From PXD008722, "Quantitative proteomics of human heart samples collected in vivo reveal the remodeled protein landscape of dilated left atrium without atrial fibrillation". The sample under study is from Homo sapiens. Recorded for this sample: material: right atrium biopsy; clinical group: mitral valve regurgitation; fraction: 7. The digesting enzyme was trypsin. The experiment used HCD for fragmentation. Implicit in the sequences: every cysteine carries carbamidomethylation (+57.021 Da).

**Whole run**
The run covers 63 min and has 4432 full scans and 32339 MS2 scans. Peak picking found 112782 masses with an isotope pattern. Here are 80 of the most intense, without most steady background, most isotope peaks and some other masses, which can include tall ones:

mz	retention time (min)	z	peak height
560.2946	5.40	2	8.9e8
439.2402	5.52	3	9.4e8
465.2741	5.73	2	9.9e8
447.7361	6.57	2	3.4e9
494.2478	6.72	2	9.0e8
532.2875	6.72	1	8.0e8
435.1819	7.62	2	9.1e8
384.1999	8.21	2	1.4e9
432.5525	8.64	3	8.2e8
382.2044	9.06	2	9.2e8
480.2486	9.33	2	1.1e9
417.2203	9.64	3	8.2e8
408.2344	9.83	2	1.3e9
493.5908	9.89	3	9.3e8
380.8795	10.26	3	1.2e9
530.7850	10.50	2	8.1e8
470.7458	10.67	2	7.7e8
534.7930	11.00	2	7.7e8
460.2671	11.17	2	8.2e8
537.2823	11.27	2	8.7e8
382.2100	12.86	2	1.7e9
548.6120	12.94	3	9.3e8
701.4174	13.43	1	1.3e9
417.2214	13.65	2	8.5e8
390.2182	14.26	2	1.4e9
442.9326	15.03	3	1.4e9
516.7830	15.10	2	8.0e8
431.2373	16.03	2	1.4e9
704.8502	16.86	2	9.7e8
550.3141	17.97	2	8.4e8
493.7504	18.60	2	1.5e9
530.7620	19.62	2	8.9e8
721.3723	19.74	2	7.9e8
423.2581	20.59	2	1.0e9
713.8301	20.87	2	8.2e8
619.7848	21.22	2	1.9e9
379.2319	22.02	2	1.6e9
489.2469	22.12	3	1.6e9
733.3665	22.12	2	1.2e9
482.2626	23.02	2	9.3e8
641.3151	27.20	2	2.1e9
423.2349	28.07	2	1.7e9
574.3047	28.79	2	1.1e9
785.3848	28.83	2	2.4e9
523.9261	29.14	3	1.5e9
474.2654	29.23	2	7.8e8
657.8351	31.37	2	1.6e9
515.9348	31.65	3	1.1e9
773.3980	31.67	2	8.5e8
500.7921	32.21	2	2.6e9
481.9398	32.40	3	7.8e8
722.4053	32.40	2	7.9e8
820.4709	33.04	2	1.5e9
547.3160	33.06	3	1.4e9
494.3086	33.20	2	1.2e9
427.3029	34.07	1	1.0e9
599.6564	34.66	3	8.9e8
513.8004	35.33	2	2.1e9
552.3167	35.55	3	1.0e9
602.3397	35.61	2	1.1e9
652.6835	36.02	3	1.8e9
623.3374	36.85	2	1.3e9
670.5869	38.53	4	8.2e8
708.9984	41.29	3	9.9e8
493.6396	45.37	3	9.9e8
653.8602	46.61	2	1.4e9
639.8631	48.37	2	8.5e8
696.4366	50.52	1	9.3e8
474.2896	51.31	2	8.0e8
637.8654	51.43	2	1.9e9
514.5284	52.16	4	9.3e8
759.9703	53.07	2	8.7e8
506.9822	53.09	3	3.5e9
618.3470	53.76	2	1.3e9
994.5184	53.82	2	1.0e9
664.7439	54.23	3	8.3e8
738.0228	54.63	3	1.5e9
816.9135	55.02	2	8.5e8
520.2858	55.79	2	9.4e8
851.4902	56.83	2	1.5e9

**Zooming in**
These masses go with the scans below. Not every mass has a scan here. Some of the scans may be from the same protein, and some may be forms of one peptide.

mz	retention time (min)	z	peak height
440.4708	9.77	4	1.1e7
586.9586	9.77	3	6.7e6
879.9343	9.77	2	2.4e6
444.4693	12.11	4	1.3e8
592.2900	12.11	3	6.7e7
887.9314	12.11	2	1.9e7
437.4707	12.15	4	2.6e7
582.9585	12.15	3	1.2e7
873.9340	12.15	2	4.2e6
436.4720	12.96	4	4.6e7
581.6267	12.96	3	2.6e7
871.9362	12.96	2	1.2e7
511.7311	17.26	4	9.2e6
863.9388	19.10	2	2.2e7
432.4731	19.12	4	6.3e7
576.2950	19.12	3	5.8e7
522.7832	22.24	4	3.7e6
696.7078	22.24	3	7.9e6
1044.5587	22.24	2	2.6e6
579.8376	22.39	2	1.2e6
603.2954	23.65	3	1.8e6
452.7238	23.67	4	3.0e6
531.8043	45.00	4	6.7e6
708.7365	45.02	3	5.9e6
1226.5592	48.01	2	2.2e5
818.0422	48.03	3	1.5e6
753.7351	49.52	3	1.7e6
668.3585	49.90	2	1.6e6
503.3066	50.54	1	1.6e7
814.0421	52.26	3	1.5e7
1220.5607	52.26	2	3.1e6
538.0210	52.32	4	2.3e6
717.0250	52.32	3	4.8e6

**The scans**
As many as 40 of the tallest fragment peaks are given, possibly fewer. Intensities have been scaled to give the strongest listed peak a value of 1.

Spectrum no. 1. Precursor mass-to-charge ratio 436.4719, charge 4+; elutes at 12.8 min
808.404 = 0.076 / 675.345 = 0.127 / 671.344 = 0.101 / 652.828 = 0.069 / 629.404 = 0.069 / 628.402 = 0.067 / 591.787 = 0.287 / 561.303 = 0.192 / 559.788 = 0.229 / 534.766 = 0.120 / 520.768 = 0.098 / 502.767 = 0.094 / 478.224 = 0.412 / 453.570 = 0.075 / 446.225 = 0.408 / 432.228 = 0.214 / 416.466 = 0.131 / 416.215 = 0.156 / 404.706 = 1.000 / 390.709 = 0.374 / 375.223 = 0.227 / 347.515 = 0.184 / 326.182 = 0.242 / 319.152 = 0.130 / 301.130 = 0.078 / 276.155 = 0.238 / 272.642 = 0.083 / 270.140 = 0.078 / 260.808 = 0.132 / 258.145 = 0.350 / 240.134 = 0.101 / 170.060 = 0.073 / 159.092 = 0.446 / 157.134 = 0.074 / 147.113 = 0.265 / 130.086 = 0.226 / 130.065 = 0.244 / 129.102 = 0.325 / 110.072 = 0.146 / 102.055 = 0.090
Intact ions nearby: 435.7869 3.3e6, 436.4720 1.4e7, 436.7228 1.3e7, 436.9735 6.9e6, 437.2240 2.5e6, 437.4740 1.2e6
Suggested sequence: RKEQEHM[Oxidation]INWVEK, probability 0.99
Peak annotations: y1 +K = 147.11, y2 +E = 276.16, y3 +V = 375.22, y4 +W = 561.30, y5 +N = 675.35, b5 = 671.34, b6 +H = 808.40, b6 2+ = 404.71, b6 3+ = 270.14, b7 2+ +M[Oxidation] = 478.22, b7 3+ = 319.15, b8 2+ +I = 534.77, b9 2+ +N = 591.79, y1-H2O = 129.10, y1-NH3 = 130.09, y2-H2O = 258.15, y4-NH3 2+ = 272.64, internal NW = 301.13, Imm-E = 102.06, Imm-H = 110.07, Imm-W = 159.09

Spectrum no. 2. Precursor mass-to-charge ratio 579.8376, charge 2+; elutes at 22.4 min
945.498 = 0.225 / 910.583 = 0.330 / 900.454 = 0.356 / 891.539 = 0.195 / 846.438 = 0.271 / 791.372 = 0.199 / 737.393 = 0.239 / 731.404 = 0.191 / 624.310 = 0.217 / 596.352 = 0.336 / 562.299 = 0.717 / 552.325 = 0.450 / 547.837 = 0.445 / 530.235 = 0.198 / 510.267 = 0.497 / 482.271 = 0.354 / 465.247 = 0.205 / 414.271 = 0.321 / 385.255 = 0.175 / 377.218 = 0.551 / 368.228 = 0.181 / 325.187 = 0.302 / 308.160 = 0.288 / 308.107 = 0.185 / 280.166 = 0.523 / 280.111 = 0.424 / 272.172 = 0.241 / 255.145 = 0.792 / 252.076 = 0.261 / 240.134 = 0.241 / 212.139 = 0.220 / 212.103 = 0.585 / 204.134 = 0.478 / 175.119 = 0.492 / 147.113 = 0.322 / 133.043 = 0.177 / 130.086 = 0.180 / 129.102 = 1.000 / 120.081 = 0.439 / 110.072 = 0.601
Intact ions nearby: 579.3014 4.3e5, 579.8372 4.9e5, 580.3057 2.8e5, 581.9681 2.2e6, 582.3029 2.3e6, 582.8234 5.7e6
Suggested sequence: TM[Oxidation]LNRIPLGK, probability 0.90
Peak annotations: y1 +K = 147.11, y2 +G = 204.13, y4 +PL = 414.27, y8 = 910.58, y1-H2O = 129.10, y1-NH3 = 130.09, b8-CH4SO = 891.54, precursor-CH4SO 2+ = 547.84

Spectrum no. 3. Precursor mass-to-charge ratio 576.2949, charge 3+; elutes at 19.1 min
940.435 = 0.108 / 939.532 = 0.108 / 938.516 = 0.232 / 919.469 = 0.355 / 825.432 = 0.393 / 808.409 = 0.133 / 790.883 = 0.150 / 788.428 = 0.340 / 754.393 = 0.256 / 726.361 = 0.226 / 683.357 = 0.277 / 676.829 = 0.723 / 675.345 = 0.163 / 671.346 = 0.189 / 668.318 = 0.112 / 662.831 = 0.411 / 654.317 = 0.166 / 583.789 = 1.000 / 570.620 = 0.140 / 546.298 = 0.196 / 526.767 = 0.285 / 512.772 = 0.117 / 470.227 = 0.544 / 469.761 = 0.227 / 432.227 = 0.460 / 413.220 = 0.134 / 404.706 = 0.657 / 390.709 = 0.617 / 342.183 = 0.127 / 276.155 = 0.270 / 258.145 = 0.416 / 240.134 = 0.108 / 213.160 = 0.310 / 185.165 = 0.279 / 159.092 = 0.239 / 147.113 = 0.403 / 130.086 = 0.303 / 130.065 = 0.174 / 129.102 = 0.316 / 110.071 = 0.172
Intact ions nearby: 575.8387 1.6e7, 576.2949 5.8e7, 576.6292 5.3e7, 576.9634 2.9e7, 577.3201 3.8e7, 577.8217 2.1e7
Against scan 1, this peptide measures about 16.00 Da lighter. Recurring here: that scan's b5, b6, b6 2+, y1, y2 and y5. Shifted by that mass, divided by the ion's charge: that scan's b7 2+ to 470.23, b8 2+ to 526.77, b9 2+ to 583.79.
Suggested sequence: RKEQEHMINWVEK, probability 0.99
Peak annotations: y1 +K = 147.11, y2 +E = 276.16, y5 +NWV = 675.35, y6 +I = 788.43, y7 +M = 919.47, b5 = 671.35, b6 +H = 808.41, b6 2+ = 404.71, b7 2+ +M = 470.23, b8 2+ +I = 526.77, b9 2+ +N = 583.79, b10 2+ +W = 676.83, b11 2+ +V = 726.36, b12 2+ +E = 790.88, y1-H2O = 129.10, y1-NH3 = 130.09, y2-H2O = 258.15, b5-NH3 = 654.32, b10-NH3 2+ = 668.32, precursor-NH3 3+ = 570.62, Imm-H = 110.07, Imm-W = 159.09

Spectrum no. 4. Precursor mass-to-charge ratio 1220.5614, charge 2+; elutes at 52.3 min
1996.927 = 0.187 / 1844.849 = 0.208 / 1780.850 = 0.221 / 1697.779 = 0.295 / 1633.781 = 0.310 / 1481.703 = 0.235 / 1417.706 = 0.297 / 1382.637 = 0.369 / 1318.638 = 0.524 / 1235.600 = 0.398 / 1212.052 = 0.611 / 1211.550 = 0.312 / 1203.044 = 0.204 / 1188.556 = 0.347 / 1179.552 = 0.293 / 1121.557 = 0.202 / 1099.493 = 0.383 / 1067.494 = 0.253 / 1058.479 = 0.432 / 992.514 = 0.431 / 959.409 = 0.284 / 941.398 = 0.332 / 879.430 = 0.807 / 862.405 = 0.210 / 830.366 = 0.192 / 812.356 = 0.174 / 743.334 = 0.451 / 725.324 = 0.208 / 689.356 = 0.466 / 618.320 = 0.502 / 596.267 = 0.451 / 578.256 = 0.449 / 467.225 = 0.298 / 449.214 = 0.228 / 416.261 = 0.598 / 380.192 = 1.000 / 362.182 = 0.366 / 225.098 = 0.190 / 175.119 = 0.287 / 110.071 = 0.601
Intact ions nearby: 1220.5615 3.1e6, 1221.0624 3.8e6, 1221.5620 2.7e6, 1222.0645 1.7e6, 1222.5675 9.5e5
Suggested sequence: ELHSEFSEVM[Oxidation]NEIW[Trp->Kynurenin]ASDQIR, probability 0.90
Peak annotations: y1 +R = 175.12, y3 +QI = 416.26, y5 +SD = 618.32, y6 +A = 689.36, y7 +W[Trp->Kynurenin] = 879.43, y8 +I = 992.51, y9 +E = 1121.56, y10 +N = 1235.60, y11 +M[Oxidation] = 1382.64, y12 +V = 1481.70, y14 +SE = 1697.78, y15 +F = 1844.85, y18 2+ +HSE = 1099.49, b3 +ELH = 380.19, b4 +S = 467.23, b5 +E = 596.27, b6 +F = 743.33, b7 +S = 830.37, b8 +E = 959.41, b9 +V = 1058.48, y7-NH3 = 862.41, y11-CH4SO = 1318.64, y12-CH4SO = 1417.71, y14-CH4SO = 1633.78, y15-CH4SO = 1780.85, y17-CH4SO = 1996.93, y18-CH4SO 2+ = 1067.49, b3-H2O = 362.18, b4-H2O = 449.21, b5-H2O = 578.26, b6-H2O = 725.32, b7-H2O = 812.36, b8-H2O = 941.40, precursor-CH4SO 2+ = 1188.56, precursor-H2O 2+ = 1211.55, precursor-NH3 2+ = 1212.05, internal HS = 225.10, Imm-H = 110.07

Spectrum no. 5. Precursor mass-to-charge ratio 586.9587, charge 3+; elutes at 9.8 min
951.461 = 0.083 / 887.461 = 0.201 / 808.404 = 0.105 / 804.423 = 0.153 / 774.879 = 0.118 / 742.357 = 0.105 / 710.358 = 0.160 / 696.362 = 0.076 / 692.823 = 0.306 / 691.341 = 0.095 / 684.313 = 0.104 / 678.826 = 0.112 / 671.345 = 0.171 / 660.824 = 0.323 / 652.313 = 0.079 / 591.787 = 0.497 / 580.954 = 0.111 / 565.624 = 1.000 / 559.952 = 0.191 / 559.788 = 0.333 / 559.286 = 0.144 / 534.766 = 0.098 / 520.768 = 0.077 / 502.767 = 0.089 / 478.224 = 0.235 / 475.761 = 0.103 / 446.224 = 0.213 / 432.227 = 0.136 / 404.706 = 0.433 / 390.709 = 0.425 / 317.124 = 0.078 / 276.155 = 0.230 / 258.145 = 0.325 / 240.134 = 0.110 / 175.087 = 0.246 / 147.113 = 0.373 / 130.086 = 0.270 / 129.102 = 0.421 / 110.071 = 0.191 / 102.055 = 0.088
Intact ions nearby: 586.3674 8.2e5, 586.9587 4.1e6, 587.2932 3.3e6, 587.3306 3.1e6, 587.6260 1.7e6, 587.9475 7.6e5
Compared with scan 1, this peptide measures about 16.00 Da heavier. The peaks in common include scan 1's b5, b6, b6 2+, b7 2+, b8 2+, b9 2+, y1 and y2. Moved by the same mass: that scan's y5 to 691.34.
Suggested sequence: RKEQEHM[Oxidation]INW[Oxidation]VEK, probability 0.90
Peak annotations: y1 +K = 147.11, y2 +E = 276.16, y5 +NW[Oxidation]V = 691.34, y6 +I = 804.42, y7 +M[Oxidation] = 951.46, b5 = 671.35, b6 +H = 808.40, b6 2+ = 404.71, b7 2+ +M[Oxidation] = 478.22, b8 2+ +I = 534.77, b9 2+ +N = 591.79, b10 2+ +W[Oxidation] = 692.82, b11 2+ +V = 742.36, y1-H2O = 129.10, y1-NH3 = 130.09, y2-H2O = 258.15, y4-H2O = 559.29, y7-CH4SO = 887.46, b10-NH3 2+ = 684.31, precursor-CH4SO 3+ = 565.62, precursor-H2O 3+ = 580.95, internal NW[Oxidation] = 317.12, Imm-E = 102.06, Imm-H = 110.07

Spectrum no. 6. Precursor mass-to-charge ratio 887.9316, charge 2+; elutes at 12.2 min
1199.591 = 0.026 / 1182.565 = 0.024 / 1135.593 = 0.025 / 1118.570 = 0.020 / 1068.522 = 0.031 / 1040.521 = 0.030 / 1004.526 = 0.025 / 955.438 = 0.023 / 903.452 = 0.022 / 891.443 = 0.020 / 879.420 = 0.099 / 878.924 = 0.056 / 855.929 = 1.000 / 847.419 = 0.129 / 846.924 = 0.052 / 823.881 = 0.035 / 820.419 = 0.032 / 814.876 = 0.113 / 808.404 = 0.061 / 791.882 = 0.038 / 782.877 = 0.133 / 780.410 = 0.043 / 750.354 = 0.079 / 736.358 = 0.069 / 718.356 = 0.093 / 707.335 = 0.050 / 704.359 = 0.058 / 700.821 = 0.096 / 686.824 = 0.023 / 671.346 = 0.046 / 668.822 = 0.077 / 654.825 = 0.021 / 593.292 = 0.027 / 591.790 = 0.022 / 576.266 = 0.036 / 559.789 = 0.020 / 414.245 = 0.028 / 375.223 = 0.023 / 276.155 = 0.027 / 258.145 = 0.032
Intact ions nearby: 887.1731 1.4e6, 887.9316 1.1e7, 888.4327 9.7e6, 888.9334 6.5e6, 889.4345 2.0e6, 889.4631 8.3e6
Relative to scan 5, the neutral mass is about 15.99 Da heavier. Recurring here: that scan's b5, b6, b9 2+ and y2. Shifted by that mass, divided by the ion's charge: scan 5's b10 2+ to 700.82, b11 2+ to 750.35, y5 to 707.34, y6 to 820.42.
Suggested sequence: RKEQEHM[Oxidation]INW[Dioxidation]VEK, probability 0.90
Peak annotations: y2 +EK = 276.16, y3 +V = 375.22, y4 +W[Dioxidation] = 593.29, y5 +N = 707.34, y6 +I = 820.42, b3 +RKE = 414.25, b5 +QE = 671.35, b6 +H = 808.40, b7 +M[Oxidation] = 955.44, b8 +I = 1068.52, b9 +N = 1182.57, b9 2+ = 591.79, b10 2+ +W[Dioxidation] = 700.82, b11 2+ +V = 750.35, b12 2+ +E = 814.88, y2-H2O = 258.15, y4-NH3 = 576.27, y7-CH4SO = 903.45, y8-CH4SO = 1040.52, b7-CH4SO = 891.44, b8-CH4SO = 1004.53, b9-CH4SO = 1118.57, a6 = 780.41, precursor-CH4SO 2+ = 855.93, precursor-H2O 2+ = 878.92, precursor-NH3 2+ = 879.42

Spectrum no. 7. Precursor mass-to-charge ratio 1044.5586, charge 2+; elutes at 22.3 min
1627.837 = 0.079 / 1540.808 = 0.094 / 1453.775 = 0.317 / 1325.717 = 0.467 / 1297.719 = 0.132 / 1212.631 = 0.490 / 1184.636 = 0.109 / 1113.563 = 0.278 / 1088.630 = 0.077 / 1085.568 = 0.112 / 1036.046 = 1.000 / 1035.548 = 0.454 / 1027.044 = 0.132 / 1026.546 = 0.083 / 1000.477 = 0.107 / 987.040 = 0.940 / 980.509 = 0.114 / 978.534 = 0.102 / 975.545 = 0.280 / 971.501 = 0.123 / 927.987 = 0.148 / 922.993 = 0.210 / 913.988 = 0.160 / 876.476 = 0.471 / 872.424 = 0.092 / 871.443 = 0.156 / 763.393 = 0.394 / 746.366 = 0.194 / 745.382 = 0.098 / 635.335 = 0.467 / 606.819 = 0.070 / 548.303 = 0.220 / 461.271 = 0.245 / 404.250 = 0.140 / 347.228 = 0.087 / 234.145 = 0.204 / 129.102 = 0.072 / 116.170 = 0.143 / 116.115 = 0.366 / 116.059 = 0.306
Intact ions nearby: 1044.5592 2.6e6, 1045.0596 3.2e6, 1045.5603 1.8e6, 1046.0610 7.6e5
Suggested sequence: DKGTGREQQIVIQSSGGLSK, probability 0.99
Peak annotations: y2 +SK = 234.15, y3 +L = 347.23, y4 +G = 404.25, y5 +G = 461.27, y6 +S = 548.30, y7 +S = 635.34, y8 +Q = 763.39, y9 +I = 876.48, y10 +V = 975.55, y11 +I = 1088.63, y18 2+ = 922.99, y19 2+ +K = 987.04, b8 = 872.42, b9 +Q = 1000.48, b10 +I = 1113.56, b11 +V = 1212.63, b11 2+ = 606.82, b12 +I = 1325.72, b13 +Q = 1453.78, b14 +S = 1540.81, b15 +S = 1627.84, b17 2+ +GG = 871.44, b18 2+ +L = 927.99, b19 2+ +S = 971.50, y1-H2O = 129.10, y8-H2O = 745.38, y8-NH3 = 746.37, y18-H2O 2+ = 913.99, y19-NH3 2+ = 978.53, a10 = 1085.57, a11 = 1184.64, a12 = 1297.72, precursor-H2O 2+ = 1035.55, precursor-NH3 2+ = 1036.05

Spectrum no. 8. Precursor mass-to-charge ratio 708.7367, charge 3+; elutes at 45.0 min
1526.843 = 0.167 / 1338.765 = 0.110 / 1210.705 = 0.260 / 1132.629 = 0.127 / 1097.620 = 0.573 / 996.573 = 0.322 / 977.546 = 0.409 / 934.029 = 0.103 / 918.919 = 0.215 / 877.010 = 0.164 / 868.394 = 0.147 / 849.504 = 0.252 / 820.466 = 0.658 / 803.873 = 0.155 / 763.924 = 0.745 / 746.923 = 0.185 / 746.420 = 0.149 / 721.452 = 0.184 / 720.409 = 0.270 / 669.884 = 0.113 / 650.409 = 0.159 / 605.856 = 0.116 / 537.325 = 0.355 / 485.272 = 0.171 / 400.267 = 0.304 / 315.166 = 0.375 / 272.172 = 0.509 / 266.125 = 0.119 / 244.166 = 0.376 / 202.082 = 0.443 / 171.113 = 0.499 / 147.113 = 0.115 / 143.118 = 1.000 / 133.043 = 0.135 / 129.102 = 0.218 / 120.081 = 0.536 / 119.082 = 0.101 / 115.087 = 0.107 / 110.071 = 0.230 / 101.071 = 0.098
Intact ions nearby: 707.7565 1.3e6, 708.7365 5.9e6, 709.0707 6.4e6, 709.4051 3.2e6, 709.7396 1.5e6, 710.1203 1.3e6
Suggested sequence: AVSNLLSTQLTFQAIHKPR, probability 0.99
Peak annotations: y2 +PR = 272.17, y3 +K = 400.27, y4 +H = 537.33, y5 +I = 650.41, y6 +A = 721.45, y7 +Q = 849.50, y8 +F = 996.57, y9 +T = 1097.62, y10 +L = 1210.71, y10 2+ = 605.86, y11 +Q = 1338.77, y11 2+ = 669.88, y12 2+ +T = 720.41, y13 +S = 1526.84, y13 2+ = 763.92, y14 2+ +L = 820.47, y15 2+ +L = 877.01, y16 2+ +N = 934.03, y17 2+ +S = 977.55, b2 +AV = 171.11, b5 +SNL = 485.27, a2 = 143.12, internal SN = 202.08, internal SNL = 315.17, Imm-Q = 101.07, Imm-H = 110.07, Imm-F = 120.08

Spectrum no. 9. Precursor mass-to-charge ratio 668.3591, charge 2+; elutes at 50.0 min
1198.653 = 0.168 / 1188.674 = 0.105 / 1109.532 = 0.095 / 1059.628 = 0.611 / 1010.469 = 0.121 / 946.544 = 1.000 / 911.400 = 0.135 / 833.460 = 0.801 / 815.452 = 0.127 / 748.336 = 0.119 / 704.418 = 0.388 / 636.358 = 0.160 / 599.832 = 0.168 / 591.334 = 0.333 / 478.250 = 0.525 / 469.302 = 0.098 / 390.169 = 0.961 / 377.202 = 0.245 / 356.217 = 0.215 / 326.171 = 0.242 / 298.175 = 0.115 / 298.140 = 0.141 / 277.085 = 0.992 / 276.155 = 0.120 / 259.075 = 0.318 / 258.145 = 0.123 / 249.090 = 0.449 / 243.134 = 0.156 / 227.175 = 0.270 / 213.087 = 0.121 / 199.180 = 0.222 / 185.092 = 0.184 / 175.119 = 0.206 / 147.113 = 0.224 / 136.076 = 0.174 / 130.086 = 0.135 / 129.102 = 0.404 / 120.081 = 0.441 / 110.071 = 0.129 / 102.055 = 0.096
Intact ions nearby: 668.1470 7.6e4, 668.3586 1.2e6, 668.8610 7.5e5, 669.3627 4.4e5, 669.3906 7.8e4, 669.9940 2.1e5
Suggested sequence: M[Oxidation]Q[Deamidated]LLEIITTEK, probability 0.99
Peak annotations: y1 +K = 147.11, y2 +E = 276.16, y3 +T = 377.20, y4 +T = 478.25, y5 +I = 591.33, y6 +I = 704.42, y7 +E = 833.46, y8 +L = 946.54, y9 +L = 1059.63, y10 +Q[Deamidated] = 1188.67, b2 +M[Oxidation]Q[Deamidated] = 277.09, b3 +L = 390.17, y1-H2O = 129.10, y1-NH3 = 130.09, y2-H2O = 258.15, y7-H2O = 815.45, b2-CH4SO = 213.09, b2-H2O = 259.08, b3-CH4SO = 326.17, a2 = 249.09, precursor-CH4SO 2+ = 636.36, internal LL-CO = 199.18, internal LL = 227.18, internal Q[Deamidated]L = 243.13, internal Q[Deamidated]LL = 356.22, internal LLEI = 469.30, Imm-E = 102.06

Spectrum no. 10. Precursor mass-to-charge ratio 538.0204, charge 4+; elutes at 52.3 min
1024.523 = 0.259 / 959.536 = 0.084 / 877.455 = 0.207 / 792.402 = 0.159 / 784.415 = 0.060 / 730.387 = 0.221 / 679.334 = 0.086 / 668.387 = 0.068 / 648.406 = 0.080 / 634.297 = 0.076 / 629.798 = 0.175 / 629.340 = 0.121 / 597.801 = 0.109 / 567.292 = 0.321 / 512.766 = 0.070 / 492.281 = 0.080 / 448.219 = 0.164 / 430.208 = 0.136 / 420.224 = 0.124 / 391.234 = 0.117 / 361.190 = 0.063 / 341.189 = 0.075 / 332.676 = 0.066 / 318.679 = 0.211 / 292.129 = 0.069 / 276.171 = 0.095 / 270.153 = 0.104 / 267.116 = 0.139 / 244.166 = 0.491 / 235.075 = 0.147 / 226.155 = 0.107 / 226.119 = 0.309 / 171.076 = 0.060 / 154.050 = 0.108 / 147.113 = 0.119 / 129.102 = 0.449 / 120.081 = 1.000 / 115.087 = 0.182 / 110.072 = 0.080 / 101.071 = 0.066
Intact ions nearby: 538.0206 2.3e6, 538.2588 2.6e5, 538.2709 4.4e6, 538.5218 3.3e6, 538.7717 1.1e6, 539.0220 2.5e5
Suggested sequence: FKSGFPQVSM[Oxidation]FFTHTFPK, probability 0.99
Peak annotations: y1 +K = 147.11, y2 +P = 244.17, y3 +F = 391.23, y4 +T = 492.28, y5 +H = 629.34, y6 +T = 730.39, y7 +F = 877.46, y8 +F = 1024.52, y8 2+ = 512.77, y10 2+ +SM[Oxidation] = 629.80, y11 2+ +V = 679.33, b2 +FK = 276.17, b4 +SG = 420.22, b5 +F = 567.29, b6 2+ +P = 332.68, b7 +Q = 792.40, y1-H2O = 129.10, y2-H2O = 226.16, y10-CH4SO 2+ = 597.80, internal PQ = 226.12, internal SM[Oxidation] = 235.08, internal SGF = 292.13, internal GFPQ = 430.21, Imm-Q = 101.07, Imm-H = 110.07, Imm-F = 120.08

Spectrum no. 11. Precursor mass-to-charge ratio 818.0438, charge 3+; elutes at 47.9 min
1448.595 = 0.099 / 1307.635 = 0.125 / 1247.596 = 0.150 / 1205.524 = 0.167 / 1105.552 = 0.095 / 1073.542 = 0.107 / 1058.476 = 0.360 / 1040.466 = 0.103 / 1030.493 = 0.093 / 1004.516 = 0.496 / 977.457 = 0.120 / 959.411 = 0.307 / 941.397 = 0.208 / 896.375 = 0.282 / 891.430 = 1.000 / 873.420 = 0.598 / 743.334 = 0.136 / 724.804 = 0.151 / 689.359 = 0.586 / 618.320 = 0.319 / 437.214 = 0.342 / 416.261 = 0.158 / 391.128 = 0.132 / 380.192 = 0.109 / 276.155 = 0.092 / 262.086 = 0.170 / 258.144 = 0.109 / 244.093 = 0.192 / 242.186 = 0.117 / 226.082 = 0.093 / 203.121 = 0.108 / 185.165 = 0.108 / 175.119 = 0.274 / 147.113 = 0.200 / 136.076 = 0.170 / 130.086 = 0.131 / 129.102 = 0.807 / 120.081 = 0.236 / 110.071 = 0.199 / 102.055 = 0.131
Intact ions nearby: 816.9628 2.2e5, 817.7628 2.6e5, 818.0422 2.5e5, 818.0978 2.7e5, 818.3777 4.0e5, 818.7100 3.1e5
Compared with scan 4, the neutral mass is about 12.00 Da heavier. Shared peaks include that scan's b3, b6, b8, b9, y1, y3, y5 and y6. Moved by the same mass: scan 4's y7 to 891.43, y8 to 1004.52, y10 to 1247.60.
Suggested sequence: ELHSEFSEVM[Oxidation]NEIW[Oxidation]ASDQIR, probability 0.90
Peak annotations: y1 +R = 175.12, y3 +QI = 416.26, y5 +SD = 618.32, y6 +A = 689.36, y7 +W[Oxidation] = 891.43, y8 +I = 1004.52, y10 +NE = 1247.60, b3 +ELH = 380.19, b6 +SEF = 743.33, b8 +SE = 959.41, b9 +V = 1058.48, b10 +M[Oxidation] = 1205.52, b12 +NE = 1448.60, b12 2+ = 724.80, y7-H2O = 873.42, y7-H2O 2+ = 437.21, b8-H2O = 941.40, b9-H2O = 1040.47, a1 = 102.06, internal NE-H2O = 226.08, internal NE = 244.09, internal M[Oxidation]N = 262.09, internal M[Oxidation]NE = 391.13, Imm-H = 110.07, Imm-F = 120.08

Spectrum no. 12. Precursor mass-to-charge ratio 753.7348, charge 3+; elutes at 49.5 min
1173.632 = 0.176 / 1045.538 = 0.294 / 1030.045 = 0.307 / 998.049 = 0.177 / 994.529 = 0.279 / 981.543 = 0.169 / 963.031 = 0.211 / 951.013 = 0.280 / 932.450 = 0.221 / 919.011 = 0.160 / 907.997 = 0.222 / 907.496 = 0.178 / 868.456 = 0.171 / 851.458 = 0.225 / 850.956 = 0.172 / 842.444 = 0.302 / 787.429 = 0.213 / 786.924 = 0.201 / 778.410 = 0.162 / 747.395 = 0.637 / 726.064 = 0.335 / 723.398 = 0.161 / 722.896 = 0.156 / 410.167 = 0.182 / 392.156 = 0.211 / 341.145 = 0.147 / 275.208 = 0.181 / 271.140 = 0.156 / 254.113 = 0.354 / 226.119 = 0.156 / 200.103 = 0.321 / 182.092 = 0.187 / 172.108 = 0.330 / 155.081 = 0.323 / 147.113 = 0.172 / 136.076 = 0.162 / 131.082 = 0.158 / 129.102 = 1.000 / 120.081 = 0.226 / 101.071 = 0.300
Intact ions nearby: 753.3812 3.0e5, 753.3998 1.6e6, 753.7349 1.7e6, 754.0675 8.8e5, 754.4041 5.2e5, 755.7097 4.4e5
Suggested sequence: QAASSLQQASLKLFEM[Oxidation]AYKK picked at isotope +1, probability 0.99
Peak annotations: y1 +K = 147.11, y2 +K = 275.21, y7 = 932.45, y8 +L = 1045.54, y9 +K = 1173.63, y12 2+ +ASL = 722.90, y13 2+ +Q = 786.92, y14 2+ +Q = 850.96, y15 2+ +L = 907.50, y16 2+ +S = 951.01, y17 2+ +S = 994.53, y18 2+ +A = 1030.05, b2 +QA = 200.10, b3 +A = 271.14, y1-H2O = 129.10, y7-CH4SO = 868.46, y8-CH4SO = 981.54, y13-NH3 2+ = 778.41, y14-NH3 2+ = 842.44, y16-CH4SO 2+ = 919.01, y18-CH4SO 2+ = 998.05, b2-H2O = 182.09, b3-NH3 = 254.11, b4-NH3 = 341.15, a1 = 101.07, a2 = 172.11, precursor-H2O 3+ = 747.40, Imm-F = 120.08, Imm-Y = 136.08, y12 2+ iso1 = 723.40, y13 2+ iso1 = 787.43, y14 2+ iso1 = 851.46, y15 2+ iso1 = 908.00

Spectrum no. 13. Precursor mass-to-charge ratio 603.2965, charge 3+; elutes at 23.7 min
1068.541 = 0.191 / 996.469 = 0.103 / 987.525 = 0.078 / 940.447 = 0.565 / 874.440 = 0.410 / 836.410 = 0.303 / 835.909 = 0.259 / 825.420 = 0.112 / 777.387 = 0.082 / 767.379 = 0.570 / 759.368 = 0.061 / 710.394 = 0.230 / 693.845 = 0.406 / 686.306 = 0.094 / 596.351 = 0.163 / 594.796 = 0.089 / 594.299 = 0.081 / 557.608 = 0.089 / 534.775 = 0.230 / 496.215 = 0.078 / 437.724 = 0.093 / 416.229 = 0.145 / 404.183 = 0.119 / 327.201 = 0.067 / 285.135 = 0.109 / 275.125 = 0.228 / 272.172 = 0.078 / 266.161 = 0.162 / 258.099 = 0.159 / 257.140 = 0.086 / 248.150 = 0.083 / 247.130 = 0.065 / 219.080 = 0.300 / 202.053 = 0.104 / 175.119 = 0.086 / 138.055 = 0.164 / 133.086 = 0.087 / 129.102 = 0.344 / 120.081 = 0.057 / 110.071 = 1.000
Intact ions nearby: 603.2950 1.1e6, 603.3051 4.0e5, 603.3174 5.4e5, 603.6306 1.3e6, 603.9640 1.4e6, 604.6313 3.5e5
Suggested sequence: HHFPRHPNVFGFCR, probability 0.90
Peak annotations: y1 +R = 175.12, y5 = 686.31, y8 +PNV = 996.47, y11 2+ +PRH = 693.85, y12 2+ +F = 767.38, y13 2+ +H = 835.91, y13 3+ = 557.61, b2 +HH = 275.13, b3-H2O = 404.18, a2 = 247.13, Imm-H = 110.07, Imm-F = 120.08, y13 2+ iso1 = 836.41

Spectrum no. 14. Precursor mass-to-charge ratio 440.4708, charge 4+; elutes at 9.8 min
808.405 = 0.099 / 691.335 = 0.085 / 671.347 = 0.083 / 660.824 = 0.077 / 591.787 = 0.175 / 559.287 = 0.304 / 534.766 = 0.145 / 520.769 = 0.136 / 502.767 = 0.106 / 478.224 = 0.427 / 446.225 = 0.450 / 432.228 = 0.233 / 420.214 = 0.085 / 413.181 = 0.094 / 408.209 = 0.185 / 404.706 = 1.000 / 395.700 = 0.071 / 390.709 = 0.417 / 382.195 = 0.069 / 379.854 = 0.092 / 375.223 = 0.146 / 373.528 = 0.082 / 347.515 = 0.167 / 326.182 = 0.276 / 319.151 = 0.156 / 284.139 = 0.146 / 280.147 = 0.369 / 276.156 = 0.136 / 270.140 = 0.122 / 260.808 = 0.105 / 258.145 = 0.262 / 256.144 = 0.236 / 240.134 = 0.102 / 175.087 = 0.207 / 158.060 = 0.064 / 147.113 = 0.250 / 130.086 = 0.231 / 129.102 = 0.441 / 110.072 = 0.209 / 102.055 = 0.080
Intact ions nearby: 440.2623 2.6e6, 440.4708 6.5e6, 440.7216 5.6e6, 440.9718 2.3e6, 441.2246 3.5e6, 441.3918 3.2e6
Same neutral mass as scan 5, at another charge and at about the same time. Recurring here: scan 5's b6, b6 2+, b7 2+, b8 2+, b9 2+, y1, y2 and y5.
Suggested sequence: RKEQEHM[Oxidation]INW[Oxidation]VEK, probability 0.90
Peak annotations: y1 +K = 147.11, y2 +E = 276.16, y3 +V = 375.22, y5 +NW[Oxidation] = 691.34, b5 = 671.35, b6 +H = 808.41, b6 2+ = 404.71, b6 3+ = 270.14, b7 2+ +M[Oxidation] = 478.22, b7 3+ = 319.15, b8 2+ +I = 534.77, b9 2+ +N = 591.79, y1-H2O = 129.10, y1-NH3 = 130.09, y2-H2O = 258.15, y4-H2O = 559.29, y4-H2O 2+ = 280.15, b6-H2O 2+ = 395.70, Imm-E = 102.06, Imm-H = 110.07

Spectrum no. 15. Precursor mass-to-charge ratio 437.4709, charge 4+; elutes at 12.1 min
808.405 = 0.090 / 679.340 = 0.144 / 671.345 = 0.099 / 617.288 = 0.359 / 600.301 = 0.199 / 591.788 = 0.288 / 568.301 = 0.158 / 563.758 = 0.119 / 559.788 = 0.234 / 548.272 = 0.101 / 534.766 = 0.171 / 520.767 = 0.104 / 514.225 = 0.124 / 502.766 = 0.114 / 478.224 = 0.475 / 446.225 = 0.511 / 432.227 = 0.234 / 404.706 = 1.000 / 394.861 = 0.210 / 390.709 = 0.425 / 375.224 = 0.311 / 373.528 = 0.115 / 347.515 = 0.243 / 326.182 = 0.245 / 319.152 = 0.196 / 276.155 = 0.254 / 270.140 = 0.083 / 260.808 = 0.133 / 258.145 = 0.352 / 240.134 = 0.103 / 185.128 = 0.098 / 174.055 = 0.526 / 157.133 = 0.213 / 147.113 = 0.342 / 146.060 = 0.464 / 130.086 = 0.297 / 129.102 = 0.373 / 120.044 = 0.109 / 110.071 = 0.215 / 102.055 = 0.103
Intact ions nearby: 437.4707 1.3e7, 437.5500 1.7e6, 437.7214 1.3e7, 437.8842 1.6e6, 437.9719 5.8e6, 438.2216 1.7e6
Compared with scan 1, this peptide measures about 4.00 Da heavier. Shared peaks include that scan's b6 3+, b7 2+, b7 3+, b8 2+, b9 2+, y1, y2 and y3. Moved by the same mass: that scan's y5 to 679.34.
Suggested sequence: RKEQEHM[Oxidation]INW[Trp->Kynurenin]VEK, probability 0.90
Peak annotations: y1 +K = 147.11, y2 +E = 276.16, y3 +V = 375.22, y5 +NW[Trp->Kynurenin] = 679.34, b5 = 671.35, b6 +H = 808.41, b6 2+ = 404.71, b6 3+ = 270.14, b7 2+ +M[Oxidation] = 478.22, b7 3+ = 319.15, b8 2+ +I = 534.77, b9 2+ +N = 591.79, b9 3+ = 394.86, y1-H2O = 129.10, y1-NH3 = 130.09, y2-H2O = 258.15, y4-NH3 = 548.27, Imm-E = 102.06, Imm-H = 110.07

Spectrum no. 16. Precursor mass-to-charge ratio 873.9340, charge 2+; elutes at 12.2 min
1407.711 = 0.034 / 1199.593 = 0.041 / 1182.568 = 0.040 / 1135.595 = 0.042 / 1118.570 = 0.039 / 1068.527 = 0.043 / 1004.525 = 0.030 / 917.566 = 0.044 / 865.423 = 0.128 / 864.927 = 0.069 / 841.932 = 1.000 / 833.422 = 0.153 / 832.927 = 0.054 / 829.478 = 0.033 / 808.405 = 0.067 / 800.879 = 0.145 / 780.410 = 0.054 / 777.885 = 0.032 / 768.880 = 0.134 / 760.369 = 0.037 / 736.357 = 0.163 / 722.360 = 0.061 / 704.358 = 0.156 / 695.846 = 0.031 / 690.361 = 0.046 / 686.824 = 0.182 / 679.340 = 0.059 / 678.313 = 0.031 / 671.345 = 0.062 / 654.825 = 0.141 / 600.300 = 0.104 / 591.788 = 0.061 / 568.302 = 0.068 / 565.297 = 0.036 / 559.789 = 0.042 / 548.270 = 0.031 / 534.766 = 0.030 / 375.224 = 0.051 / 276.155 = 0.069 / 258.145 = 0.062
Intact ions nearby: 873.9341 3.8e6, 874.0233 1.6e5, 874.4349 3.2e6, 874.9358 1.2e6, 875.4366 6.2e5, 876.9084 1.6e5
Same neutral mass as scan 15, in a different charge state and at about the same time. Shared peaks include scan 15's b5, b6, b8 2+, b9 2+, y2, y3 and y5.
Suggested sequence: RKEQEHM[Oxidation]INW[Trp->Kynurenin]VEK, probability 0.90
Peak annotations: y2 +EK = 276.16, y3 +V = 375.22, y4 +W[Trp->Kynurenin] = 565.30, y5 +N = 679.34, b5 = 671.35, b6 +H = 808.41, b8 +M[Oxidation]I = 1068.53, b8 2+ = 534.77, b9 +N = 1182.57, b9 2+ = 591.79, b10 2+ +W[Trp->Kynurenin] = 686.82, b11 2+ +V = 736.36, b12 2+ +E = 800.88, y2-H2O = 258.15, y4-NH3 = 548.27, b8-CH4SO = 1004.53, b9-CH4SO = 1118.57, b10-NH3 2+ = 678.31, b11-CH4SO = 1407.71, a6 = 780.41, precursor-CH4SO 2+ = 841.93, precursor-H2O 2+ = 864.93, precursor-NH3 2+ = 865.42

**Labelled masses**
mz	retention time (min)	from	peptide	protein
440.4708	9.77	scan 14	RKEQEHM[Oxidation]INW[Oxidation]VEK	ATP5PB
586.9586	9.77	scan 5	RKEQEHM[Oxidation]INW[Oxidation]VEK	ATP5PB
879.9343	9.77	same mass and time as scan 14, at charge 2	RKEQEHM[Oxidation]INW[Oxidation]VEK	ATP5PB
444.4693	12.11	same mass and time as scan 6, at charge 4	RKEQEHM[Oxidation]INW[Dioxidation]VEK	ATP5PB
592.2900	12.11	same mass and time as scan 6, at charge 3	RKEQEHM[Oxidation]INW[Dioxidation]VEK	ATP5PB
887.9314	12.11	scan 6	RKEQEHM[Oxidation]INW[Dioxidation]VEK	ATP5PB
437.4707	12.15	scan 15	RKEQEHM[Oxidation]INW[Trp->Kynurenin]VEK	ATP5PB
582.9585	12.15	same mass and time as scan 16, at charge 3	RKEQEHM[Oxidation]INW[Trp->Kynurenin]VEK	ATP5PB
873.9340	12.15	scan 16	RKEQEHM[Oxidation]INW[Trp->Kynurenin]VEK	ATP5PB
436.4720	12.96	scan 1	RKEQEHM[Oxidation]INWVEK	ATP5PB
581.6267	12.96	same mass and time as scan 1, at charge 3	RKEQEHM[Oxidation]INWVEK	ATP5PB
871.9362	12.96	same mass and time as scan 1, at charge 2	RKEQEHM[Oxidation]INWVEK	ATP5PB
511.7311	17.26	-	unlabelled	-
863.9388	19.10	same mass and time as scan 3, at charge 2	RKEQEHMINWVEK	ATP5PB
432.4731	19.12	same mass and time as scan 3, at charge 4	RKEQEHMINWVEK	ATP5PB
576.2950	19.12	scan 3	RKEQEHMINWVEK	ATP5PB
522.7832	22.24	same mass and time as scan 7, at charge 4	DKGTGREQQIVIQSSGGLSK	HSPA9
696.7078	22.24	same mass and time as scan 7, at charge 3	DKGTGREQQIVIQSSGGLSK	HSPA9
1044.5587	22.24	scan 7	DKGTGREQQIVIQSSGGLSK	HSPA9
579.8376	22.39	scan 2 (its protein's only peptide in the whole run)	TM[Oxidation]LNRIPLGK	DCXR (rests on one peptide)
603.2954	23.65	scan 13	HHFPRHPNVFGFCR	HRG
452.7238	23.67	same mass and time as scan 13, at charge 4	HHFPRHPNVFGFCR	HRG
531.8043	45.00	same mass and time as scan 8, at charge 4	AVSNLLSTQLTFQAIHKPR	PDE3A
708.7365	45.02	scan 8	AVSNLLSTQLTFQAIHKPR	PDE3A
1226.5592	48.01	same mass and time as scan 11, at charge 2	ELHSEFSEVM[Oxidation]NEIW[Oxidation]ASDQIR	HADHA
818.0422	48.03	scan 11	ELHSEFSEVM[Oxidation]NEIW[Oxidation]ASDQIR	HADHA
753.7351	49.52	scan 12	QAASSLQQASLKLFEM[Oxidation]AYKK picked at isotope +1	HSPA9
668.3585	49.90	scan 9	M[Oxidation]Q[Deamidated]LLEIITTEK	HADHA
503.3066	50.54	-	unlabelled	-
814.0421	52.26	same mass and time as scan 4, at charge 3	ELHSEFSEVM[Oxidation]NEIW[Trp->Kynurenin]ASDQIR	HADHA
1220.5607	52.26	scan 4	ELHSEFSEVM[Oxidation]NEIW[Trp->Kynurenin]ASDQIR	HADHA
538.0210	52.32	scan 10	FKSGFPQVSM[Oxidation]FFTHTFPK	HRG
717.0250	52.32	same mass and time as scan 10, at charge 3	FKSGFPQVSM[Oxidation]FFTHTFPK	HRG

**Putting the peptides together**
- Scans 4, 9 and 11: 2 peptides of Trifunctional enzyme subunit alpha, mitochondrial (HADHA, P40939). These scans cover residues 67-86 and 506-516 of its 763 residues.
- Scans 7 and 12: 2 peptides of Stress-70 protein, mitochondrial (HSPA9, P38646). These scans cover residues 536-555 and 635-654 of its 679 residues.
- Scans 10 and 13: 2 peptides of Histidine-rich glycoprotein (HRG, P04196). These scans cover residues 206-219 and 508-525 of its 525 residues.